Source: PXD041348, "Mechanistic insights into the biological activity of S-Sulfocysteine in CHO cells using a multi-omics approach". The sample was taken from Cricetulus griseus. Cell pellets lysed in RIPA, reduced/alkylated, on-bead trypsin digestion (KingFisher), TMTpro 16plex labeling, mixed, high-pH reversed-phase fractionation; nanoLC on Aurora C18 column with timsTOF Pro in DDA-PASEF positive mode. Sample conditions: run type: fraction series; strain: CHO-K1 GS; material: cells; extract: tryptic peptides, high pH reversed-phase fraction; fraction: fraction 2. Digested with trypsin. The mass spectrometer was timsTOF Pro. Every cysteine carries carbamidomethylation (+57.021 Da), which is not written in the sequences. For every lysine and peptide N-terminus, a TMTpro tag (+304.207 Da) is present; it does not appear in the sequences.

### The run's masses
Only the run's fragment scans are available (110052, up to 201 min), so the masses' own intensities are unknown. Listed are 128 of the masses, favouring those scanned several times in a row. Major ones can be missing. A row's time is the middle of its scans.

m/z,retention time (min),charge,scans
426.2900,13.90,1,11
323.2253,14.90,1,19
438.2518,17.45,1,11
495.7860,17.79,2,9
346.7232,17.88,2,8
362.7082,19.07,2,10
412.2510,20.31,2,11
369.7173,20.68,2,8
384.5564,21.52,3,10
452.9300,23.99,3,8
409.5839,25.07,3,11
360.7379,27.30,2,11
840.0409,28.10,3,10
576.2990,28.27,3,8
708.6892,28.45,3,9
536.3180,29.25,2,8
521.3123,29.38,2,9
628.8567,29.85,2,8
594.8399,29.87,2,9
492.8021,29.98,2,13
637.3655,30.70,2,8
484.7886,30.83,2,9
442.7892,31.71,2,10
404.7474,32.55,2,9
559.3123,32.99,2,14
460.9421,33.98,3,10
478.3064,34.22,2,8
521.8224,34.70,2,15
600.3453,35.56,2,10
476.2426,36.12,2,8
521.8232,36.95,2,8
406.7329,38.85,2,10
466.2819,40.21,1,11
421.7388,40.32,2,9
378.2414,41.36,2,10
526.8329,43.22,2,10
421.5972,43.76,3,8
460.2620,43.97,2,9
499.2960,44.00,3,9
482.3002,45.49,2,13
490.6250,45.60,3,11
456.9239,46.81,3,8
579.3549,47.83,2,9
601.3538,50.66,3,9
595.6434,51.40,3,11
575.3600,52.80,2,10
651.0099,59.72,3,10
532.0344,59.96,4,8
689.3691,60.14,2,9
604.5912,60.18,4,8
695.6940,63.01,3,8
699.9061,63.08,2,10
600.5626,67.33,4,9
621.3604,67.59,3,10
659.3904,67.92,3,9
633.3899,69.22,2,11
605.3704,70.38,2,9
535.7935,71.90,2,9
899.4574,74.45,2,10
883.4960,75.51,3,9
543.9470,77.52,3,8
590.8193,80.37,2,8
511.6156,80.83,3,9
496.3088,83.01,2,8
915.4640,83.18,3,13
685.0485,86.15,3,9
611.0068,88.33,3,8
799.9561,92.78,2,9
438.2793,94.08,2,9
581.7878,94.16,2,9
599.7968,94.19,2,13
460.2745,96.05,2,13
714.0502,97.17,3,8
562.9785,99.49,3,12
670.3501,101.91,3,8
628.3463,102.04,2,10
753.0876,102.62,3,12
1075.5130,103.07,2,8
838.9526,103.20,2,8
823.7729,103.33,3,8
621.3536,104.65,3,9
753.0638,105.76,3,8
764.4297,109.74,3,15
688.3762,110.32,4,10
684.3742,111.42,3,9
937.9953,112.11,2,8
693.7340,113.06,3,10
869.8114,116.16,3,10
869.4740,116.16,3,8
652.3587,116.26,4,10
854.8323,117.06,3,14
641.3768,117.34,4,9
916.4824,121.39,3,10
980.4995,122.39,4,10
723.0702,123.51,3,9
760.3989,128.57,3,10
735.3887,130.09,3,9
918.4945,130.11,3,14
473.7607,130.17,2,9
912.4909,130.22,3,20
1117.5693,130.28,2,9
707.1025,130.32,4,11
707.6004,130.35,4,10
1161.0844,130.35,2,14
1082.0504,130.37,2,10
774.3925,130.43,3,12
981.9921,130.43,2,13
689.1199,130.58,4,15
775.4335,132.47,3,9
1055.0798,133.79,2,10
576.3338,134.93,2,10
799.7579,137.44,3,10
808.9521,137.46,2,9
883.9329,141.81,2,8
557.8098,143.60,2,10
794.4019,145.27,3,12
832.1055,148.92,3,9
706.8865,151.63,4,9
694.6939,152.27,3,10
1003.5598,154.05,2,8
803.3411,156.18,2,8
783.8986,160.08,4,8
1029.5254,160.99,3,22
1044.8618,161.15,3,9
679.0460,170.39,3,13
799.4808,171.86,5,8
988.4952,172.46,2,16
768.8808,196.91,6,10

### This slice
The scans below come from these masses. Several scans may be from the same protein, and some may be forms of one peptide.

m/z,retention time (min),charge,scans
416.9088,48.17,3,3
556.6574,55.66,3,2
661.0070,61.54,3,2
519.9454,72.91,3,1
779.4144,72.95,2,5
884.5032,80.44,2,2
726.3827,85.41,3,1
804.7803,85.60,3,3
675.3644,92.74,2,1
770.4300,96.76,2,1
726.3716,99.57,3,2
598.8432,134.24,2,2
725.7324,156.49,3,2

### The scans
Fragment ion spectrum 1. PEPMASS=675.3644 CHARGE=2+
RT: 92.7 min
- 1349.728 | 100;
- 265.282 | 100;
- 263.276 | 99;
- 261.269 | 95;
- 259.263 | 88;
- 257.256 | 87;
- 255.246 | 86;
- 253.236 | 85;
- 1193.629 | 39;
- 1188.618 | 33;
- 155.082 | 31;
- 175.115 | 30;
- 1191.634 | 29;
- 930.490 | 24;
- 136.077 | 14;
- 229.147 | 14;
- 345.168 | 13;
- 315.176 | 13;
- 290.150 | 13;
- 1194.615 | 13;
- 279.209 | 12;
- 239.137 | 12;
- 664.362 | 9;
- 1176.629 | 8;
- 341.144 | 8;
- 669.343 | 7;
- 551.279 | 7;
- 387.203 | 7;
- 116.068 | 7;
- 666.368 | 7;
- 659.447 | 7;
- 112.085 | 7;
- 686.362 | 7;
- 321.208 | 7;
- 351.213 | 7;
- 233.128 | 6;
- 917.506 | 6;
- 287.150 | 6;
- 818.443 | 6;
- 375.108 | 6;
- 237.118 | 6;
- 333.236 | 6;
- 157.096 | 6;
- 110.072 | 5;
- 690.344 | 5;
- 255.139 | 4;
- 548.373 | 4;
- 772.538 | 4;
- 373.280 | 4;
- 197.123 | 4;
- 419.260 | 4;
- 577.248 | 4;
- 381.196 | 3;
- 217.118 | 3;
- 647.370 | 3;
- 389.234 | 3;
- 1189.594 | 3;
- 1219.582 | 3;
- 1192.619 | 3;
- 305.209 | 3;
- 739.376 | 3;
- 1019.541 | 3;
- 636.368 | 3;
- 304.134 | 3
Marked peaks:
136.077  imm(Y)
551.279  b2
636.368  a3
664.362  b3
666.368  prec-H2O(2+)
669.343  y6-NH3
686.362  y6
818.443  b5
930.490  y8
1349.728  prec
Putative peptide: DMLPGPYPR (0.90)

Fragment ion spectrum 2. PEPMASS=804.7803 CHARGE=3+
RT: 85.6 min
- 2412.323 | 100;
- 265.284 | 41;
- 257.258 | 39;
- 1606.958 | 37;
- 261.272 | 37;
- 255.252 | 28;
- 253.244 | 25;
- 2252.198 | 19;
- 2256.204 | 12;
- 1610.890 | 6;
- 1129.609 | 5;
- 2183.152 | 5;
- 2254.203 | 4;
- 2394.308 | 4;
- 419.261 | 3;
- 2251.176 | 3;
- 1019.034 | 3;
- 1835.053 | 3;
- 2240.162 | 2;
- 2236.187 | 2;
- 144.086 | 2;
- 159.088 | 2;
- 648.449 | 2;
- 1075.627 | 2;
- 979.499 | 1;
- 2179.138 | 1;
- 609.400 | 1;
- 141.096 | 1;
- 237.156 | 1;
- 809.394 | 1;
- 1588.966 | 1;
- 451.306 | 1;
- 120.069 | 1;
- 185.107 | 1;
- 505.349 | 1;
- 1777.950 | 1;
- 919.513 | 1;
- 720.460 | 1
Marked peaks:
609.400  y3
809.394  b6
979.499  b8
1019.034  y17(2+)
1075.627  y7-H2O
1835.053  y15
2412.323  prec
Putative peptide: ASDGSSVAPSREELLGTK (0.90)

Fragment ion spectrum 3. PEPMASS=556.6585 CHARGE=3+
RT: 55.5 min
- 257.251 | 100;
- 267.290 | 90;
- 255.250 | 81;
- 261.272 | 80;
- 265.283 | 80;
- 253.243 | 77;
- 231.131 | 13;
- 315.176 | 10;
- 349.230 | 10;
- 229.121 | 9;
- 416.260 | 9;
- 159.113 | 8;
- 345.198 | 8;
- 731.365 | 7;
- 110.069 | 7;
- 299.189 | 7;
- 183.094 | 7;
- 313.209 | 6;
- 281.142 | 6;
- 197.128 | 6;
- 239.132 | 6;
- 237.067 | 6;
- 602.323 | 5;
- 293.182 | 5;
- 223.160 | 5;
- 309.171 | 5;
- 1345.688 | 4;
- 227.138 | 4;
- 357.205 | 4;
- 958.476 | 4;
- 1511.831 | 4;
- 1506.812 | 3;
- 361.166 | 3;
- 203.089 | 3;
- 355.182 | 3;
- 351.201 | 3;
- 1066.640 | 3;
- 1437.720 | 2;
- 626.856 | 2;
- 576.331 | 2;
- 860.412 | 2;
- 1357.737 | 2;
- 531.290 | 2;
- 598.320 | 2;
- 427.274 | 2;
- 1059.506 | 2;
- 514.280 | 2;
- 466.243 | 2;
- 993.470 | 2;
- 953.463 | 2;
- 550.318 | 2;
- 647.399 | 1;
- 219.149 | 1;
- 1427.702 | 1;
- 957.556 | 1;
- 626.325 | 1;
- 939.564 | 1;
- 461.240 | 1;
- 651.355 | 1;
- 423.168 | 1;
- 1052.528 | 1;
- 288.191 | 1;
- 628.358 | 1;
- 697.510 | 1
Marked peaks:
416.260  y3
531.290  y4
602.323  y5
626.856  b6(2+)
731.365  y6
860.412  y7
1066.640  b4
Putative peptide: AKEEADQIR (0.90)

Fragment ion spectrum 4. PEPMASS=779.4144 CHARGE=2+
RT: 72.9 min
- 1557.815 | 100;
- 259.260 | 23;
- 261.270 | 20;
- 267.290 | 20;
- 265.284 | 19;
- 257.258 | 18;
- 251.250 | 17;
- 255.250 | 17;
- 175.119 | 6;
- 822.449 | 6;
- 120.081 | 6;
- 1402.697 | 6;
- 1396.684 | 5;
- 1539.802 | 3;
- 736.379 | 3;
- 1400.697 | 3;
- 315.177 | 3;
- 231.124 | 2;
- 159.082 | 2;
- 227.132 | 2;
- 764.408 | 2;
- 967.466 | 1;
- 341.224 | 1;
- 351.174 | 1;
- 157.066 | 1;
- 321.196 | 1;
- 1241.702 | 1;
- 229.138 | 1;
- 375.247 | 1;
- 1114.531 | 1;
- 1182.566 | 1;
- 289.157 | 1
Marked peaks:
120.081  imm(F)
175.119  y1
736.379  b5
822.449  y8
967.466  b8
1114.531  b9
1182.566  y12
1557.815  prec
Putative peptide: ASASDGSSFVVAR (0.90)

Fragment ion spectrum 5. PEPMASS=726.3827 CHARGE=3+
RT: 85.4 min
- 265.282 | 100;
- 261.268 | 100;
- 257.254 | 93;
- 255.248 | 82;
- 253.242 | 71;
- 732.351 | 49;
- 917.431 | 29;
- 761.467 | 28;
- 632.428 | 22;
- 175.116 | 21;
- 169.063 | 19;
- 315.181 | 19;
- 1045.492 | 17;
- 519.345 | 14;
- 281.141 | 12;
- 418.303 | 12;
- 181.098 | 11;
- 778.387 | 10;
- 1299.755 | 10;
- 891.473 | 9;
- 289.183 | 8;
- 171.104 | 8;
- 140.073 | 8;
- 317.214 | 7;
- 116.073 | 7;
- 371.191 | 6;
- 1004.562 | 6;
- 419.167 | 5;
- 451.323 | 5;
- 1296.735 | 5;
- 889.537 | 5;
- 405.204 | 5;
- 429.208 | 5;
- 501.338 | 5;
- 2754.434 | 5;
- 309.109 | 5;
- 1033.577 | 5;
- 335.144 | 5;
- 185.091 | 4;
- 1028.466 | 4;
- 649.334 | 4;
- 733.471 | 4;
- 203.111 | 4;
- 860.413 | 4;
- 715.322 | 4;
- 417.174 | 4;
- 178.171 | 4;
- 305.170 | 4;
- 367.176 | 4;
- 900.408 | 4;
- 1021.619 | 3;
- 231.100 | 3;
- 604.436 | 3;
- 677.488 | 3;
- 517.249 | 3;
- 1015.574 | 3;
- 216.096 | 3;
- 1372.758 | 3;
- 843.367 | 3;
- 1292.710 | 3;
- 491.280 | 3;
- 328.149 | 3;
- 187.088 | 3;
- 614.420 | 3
Marked peaks:
175.116  y1
203.111  y3(2+)
328.149  internal-PTE
371.191  internal-LEQ
405.204  y3
418.303  b1
501.338  b2-H2O
519.345  b2
604.436  a3
614.420  b3-H2O
632.428  b3
715.322  y6-NH3
732.351  y6
761.467  b4
860.413  y7
889.537  b5
900.408  y8-NH3
917.431  y8
1015.574  b7-H2O
1028.466  y9-NH3
1033.577  b7
1045.492  y9
Putative peptide: LTLEQGSVQGQPTETER (0.99)

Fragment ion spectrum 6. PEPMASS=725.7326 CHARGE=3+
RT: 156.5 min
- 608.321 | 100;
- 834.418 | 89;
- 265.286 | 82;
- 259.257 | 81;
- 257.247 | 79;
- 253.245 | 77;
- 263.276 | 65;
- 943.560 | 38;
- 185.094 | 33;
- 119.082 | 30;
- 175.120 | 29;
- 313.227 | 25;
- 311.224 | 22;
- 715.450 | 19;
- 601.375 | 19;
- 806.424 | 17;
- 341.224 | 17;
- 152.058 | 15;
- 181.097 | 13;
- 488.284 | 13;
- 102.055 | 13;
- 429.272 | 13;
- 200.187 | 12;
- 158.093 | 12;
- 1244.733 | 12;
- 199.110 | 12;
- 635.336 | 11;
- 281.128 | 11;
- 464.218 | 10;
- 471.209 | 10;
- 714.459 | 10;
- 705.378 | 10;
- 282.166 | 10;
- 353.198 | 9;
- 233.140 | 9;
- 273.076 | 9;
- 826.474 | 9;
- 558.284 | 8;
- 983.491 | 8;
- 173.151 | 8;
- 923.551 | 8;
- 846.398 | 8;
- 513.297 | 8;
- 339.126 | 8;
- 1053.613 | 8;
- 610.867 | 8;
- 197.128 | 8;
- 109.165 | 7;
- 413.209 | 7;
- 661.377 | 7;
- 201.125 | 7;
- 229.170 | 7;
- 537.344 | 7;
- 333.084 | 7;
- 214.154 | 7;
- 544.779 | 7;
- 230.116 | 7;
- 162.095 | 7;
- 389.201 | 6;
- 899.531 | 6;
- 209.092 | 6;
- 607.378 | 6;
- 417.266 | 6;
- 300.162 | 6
Marked peaks:
102.055  imm(E)
158.093  y1-NH3
175.120  y1
488.284  y4
513.297  y9-NH3(2+)
601.375  y5
608.321  b3
705.378  b4
714.459  y6
806.424  a5
834.418  b5
943.560  y8
1244.733  y11
Putative peptide: TSDPEPTTVTQILAELR (0.99)

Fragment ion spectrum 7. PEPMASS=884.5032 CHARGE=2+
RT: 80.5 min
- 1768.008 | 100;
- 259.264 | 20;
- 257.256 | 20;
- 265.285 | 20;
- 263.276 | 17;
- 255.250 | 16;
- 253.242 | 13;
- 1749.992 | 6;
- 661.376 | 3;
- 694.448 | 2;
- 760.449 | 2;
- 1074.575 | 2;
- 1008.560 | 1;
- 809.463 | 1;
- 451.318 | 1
Marked peaks:
451.318  y1
661.376  b3
694.448  y4
760.449  b4
809.463  y5
1008.560  y7
1074.575  b7
1768.008  prec
Putative peptide: DQLVAQDATAK (0.90)

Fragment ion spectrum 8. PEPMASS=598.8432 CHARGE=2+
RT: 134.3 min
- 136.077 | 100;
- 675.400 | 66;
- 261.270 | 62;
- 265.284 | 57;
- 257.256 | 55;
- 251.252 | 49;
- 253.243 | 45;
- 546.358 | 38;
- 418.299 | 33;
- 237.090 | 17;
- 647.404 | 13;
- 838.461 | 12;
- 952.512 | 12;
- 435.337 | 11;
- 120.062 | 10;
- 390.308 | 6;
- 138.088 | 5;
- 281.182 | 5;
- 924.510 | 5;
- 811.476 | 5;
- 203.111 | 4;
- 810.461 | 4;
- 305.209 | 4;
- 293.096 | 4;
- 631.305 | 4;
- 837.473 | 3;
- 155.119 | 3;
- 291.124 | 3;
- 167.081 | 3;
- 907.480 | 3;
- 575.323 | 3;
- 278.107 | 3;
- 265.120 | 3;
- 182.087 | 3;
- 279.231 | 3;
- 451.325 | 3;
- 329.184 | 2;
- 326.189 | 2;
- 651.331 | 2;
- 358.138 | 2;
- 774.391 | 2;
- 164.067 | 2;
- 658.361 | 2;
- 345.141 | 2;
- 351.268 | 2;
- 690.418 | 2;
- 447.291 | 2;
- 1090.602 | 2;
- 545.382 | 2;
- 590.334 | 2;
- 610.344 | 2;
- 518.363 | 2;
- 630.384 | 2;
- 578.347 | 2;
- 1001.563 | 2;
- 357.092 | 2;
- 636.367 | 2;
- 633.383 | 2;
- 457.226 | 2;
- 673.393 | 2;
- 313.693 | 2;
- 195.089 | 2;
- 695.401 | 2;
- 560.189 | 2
Marked peaks:
136.077  imm(Y)
390.308  a1
418.299  b1
518.363  a2
546.358  b2
590.334  prec-NH3(2+)
647.404  a3
651.331  y5
675.400  b3
838.461  b4
924.510  a5
952.512  b5
Putative peptide: LQEYNIL (0.45); else something unlisted (0.55)

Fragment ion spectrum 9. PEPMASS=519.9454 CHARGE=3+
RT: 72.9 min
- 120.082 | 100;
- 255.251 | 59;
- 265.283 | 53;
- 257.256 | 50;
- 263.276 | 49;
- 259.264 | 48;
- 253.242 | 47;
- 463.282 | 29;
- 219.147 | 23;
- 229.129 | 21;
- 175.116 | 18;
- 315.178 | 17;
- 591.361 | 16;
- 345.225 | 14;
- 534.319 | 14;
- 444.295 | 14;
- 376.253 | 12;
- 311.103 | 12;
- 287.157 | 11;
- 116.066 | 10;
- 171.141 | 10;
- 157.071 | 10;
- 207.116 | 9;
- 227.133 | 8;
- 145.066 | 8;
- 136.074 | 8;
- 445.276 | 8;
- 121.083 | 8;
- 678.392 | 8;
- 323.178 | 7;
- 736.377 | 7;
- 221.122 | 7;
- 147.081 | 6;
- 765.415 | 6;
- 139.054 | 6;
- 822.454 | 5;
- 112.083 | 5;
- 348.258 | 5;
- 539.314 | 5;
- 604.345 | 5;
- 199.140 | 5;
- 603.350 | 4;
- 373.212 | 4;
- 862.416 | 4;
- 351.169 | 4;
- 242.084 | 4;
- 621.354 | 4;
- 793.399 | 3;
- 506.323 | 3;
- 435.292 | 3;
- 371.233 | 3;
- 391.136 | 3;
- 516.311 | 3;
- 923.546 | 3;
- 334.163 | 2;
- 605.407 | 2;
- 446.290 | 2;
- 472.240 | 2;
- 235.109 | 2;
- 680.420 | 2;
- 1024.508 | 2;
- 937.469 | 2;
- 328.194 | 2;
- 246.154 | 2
The same neutral mass as scan 4, in a different charge state and at about the same time. Recurring here: that scan's b5, y1 and y8.
Marked peaks:
120.082  imm(F)
175.116  y1
229.129  y2-NH3
246.154  y2
328.194  y3-NH3
345.225  y3
348.258  a1
376.253  b1
435.292  a2
444.295  y4
445.276  b2-H2O
463.282  b2
506.323  a3
516.311  b3-H2O
534.319  b3
591.361  y5
603.350  b4-H2O
621.354  b4
678.392  y6
736.377  b5
765.415  y7
793.399  b6
822.454  y8
862.416  b7-H2O
937.469  y9
1024.508  y10
Putative peptide: ASASDGSSFVVAR (0.99)

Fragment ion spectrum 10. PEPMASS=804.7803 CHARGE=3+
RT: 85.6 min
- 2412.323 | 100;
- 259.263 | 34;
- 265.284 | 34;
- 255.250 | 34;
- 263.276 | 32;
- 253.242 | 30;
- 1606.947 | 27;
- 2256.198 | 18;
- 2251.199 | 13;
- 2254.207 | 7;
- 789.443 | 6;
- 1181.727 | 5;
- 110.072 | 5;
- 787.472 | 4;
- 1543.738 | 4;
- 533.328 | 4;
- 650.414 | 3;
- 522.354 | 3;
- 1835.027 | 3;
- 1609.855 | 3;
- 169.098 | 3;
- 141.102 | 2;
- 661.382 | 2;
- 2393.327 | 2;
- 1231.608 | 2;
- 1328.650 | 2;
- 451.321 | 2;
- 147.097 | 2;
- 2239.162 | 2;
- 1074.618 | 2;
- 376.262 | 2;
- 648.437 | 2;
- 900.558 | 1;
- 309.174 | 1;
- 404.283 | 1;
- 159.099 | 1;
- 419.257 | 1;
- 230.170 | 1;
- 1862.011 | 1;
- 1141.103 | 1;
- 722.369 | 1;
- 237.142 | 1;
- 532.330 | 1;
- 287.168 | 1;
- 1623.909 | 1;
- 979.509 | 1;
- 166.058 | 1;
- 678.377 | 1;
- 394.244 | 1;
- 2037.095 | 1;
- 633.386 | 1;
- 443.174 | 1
Marked peaks:
451.321  y1
722.369  b5
979.509  b8
1835.027  y15
2037.095  y17
Putative peptide: ASDGSSVAPSREELLGTK (0.90)

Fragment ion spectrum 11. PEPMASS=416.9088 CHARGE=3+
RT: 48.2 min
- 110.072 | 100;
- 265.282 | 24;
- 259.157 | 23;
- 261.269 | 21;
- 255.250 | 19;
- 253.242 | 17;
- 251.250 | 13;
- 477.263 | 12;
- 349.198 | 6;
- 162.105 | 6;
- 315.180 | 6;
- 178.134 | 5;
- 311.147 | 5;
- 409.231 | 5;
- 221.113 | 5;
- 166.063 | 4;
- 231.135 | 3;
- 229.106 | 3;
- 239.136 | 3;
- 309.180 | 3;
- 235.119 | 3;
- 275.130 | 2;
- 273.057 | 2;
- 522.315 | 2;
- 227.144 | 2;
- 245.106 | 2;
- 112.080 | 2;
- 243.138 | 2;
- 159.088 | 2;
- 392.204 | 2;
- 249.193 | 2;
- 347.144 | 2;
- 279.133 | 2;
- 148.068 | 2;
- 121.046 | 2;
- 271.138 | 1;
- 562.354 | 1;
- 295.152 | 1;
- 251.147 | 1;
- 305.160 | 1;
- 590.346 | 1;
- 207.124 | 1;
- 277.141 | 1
Marked peaks:
110.072  imm(H)
295.152  y2-NH3
392.204  y3-NH3
409.231  y3
477.263  b2
522.315  y4
562.354  a3
590.346  b3
Putative peptide: GDLHIPHR (0.60); else something unlisted (0.40)

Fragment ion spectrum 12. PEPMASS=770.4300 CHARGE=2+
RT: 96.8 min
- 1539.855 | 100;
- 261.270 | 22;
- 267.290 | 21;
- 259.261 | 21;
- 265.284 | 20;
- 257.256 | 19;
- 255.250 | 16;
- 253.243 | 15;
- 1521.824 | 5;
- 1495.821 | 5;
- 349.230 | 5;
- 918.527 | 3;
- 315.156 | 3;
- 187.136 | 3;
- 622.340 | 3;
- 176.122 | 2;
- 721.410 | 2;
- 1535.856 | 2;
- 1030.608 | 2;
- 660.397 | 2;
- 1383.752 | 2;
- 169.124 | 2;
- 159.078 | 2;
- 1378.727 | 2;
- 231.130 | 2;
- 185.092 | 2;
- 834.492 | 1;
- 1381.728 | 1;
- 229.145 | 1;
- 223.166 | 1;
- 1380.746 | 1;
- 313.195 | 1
Marked peaks:
622.340  b3
721.410  b4
834.492  b5
918.527  y8
1030.608  b7-H2O
1539.855  prec
Putative peptide: TTDVLTITTDR (0.90)

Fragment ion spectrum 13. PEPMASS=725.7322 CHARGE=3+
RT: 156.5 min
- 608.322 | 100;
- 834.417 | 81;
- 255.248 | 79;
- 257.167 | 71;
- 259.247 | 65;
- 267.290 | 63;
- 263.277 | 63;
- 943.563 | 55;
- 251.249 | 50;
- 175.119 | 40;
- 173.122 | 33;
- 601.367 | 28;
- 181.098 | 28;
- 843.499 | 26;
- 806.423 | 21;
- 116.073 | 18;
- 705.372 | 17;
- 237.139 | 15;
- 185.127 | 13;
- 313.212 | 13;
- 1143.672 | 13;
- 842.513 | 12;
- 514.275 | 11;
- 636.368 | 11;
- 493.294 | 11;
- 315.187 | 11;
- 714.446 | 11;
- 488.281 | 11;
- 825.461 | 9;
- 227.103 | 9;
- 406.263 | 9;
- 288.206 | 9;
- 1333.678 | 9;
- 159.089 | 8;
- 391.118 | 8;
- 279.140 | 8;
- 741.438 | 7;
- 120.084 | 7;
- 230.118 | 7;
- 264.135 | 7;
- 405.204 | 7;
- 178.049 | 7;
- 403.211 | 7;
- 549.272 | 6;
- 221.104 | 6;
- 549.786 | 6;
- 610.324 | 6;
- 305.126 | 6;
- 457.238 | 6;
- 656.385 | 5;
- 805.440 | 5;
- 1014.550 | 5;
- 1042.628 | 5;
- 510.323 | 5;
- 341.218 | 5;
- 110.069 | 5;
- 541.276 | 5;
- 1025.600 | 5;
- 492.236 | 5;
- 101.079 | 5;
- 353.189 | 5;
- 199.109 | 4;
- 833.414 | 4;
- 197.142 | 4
The same precursor as scan 6 and at about the same time. The peaks in common include scan 6's b3, b4, b5, y1, y4, y5, y6 and y8.
Marked peaks:
175.119  y1
288.206  y2
406.263  b1
488.281  y4
493.294  b2
601.367  y5
608.322  b3
705.372  b4
714.446  y6
806.423  a5
834.417  b5
842.513  y7
943.563  y8
1025.600  y9-NH3
1042.628  y9
1143.672  y10
1333.678  b10
Putative peptide: TSDPEPTTVTQILAELR (0.99)

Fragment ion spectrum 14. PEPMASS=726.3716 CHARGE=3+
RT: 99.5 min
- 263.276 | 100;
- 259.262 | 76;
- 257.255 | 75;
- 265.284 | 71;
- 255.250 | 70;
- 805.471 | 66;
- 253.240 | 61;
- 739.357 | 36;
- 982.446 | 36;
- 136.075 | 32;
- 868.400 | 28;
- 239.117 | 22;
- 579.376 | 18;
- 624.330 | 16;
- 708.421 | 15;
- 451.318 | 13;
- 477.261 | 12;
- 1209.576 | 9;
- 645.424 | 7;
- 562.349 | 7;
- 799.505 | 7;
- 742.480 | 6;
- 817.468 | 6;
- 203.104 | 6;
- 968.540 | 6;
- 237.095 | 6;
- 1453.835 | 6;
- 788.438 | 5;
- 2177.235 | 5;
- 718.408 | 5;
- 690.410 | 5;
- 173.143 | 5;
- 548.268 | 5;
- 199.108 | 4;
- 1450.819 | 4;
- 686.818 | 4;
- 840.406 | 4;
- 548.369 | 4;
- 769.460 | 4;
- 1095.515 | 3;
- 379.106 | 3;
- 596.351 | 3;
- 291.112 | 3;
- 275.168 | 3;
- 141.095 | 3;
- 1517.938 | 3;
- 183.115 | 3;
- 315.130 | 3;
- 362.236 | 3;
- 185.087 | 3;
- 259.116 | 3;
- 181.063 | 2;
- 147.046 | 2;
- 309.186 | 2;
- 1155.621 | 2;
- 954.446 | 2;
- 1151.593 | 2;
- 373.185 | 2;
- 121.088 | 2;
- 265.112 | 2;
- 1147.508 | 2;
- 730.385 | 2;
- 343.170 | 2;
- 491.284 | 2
Marked peaks:
136.075  imm(Y)
362.236  b1
451.318  y1
477.261  b2
562.349  y2-NH3
579.376  y2
624.330  b3
690.410  y3-H2O
708.421  y3
739.357  b4
788.438  y4-NH3
805.471  y4
840.406  a5
868.400  b5
954.446  a6
968.540  y5
982.446  b6
1095.515  b7
1209.576  b8
Putative peptide: GDFDENLNYPEQK (0.99)

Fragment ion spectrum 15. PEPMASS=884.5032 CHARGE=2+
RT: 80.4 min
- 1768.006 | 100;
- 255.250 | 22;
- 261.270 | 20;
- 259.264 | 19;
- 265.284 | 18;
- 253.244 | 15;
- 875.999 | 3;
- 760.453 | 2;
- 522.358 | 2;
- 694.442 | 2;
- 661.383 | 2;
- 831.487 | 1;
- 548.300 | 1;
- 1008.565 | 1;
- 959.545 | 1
The same precursor as scan 7 and at about the same time. Recurring here: that scan's b3, b4, y4 and y7.
Marked peaks:
522.358  y2
548.300  b2
661.383  b3
694.442  y4
760.453  b4
831.487  b5
875.999  prec-NH3(2+)
959.545  b6
1008.565  y7
1768.006  prec
Putative peptide: DQLVAQDATAK (0.90)

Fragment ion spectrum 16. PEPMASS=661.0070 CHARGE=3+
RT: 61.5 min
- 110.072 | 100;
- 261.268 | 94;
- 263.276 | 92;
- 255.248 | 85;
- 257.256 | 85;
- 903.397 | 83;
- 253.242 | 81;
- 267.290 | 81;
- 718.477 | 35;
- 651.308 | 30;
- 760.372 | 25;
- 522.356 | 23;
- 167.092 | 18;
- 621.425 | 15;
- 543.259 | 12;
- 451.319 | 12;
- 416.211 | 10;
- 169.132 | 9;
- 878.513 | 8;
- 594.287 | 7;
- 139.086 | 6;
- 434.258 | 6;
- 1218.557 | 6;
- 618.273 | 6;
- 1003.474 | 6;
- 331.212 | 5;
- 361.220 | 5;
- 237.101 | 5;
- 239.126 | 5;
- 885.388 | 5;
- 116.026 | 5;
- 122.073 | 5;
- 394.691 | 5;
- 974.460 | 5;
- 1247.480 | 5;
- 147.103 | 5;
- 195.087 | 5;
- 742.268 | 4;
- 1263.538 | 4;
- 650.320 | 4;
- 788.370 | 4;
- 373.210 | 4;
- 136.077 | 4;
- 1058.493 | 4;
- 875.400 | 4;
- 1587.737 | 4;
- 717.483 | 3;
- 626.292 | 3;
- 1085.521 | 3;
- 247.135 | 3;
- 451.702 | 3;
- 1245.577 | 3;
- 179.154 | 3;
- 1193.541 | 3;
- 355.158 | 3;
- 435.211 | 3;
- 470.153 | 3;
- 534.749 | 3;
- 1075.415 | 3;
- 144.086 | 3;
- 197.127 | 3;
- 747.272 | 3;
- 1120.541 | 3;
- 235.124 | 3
Marked peaks:
110.072  imm(H)
394.691  b4(2+)
434.258  b1
451.319  y1
522.356  y2
543.259  b7-H2O(2+)
594.287  b2
621.425  y3
651.308  b3
718.477  y4
760.372  a4
788.370  b4
875.400  a5
878.513  y5
885.388  b5-H2O
903.397  b5
1263.538  b8
Putative peptide: ECGHDVTCPVAK (0.99)

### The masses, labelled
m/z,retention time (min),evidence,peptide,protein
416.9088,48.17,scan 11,GDLHIPHR (uncertain),"Vps29, if the peptide is right"
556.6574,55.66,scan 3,AKEEADQIR,Ccdc186
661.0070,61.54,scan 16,ECGHDVTCPVAK,Tubgcp2
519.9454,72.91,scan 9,ASASDGSSFVVAR,Golgi-associated plant pathogenesis-related protein 1 (A0A061IBY9)
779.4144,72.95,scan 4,ASASDGSSFVVAR,Golgi-associated plant pathogenesis-related protein 1 (A0A061IBY9)
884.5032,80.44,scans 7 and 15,DQLVAQDATAK,Ccdc186
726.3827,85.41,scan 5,LTLEQGSVQGQPTETER,Tubgcp2
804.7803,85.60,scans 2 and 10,ASDGSSVAPSREELLGTK,Mitochondrial ribosomal protein S35 (A0A8C2MKH3)
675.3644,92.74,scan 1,DMLPGPYPR,Ndufb8
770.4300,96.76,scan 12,TTDVLTITTDR,Mitochondrial ribosomal protein S35 (A0A8C2MKH3)
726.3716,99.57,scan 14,GDFDENLNYPEQK,Vps29
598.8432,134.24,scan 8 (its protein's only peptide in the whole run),LQEYNIL (only a guess),"Foxred1, if the peptide is right (rests on one peptide)"
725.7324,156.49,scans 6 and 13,TSDPEPTTVTQILAELR,Ccdc186

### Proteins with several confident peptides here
- Scans 2, 10 and 12: 2 peptides of Mitochondrial ribosomal protein S35 (A0A8C2MKH3). These scans cover residues 198-208 and 268-285 of its 321 residues.
- Scans 3, 6, 7, 13 and 15: 3 peptides of Coiled-coil domain-containing protein 186 (Ccdc186, A0A9J7FL24). These scans cover residues 125-141, 290-300 and 443-451 of its 918 residues.
- Scans 5 and 16: 2 peptides of Gamma-tubulin complex component (Tubgcp2, A0A8C2LCP4). These scans cover residues 462-473 and 778-794 of its 905 residues.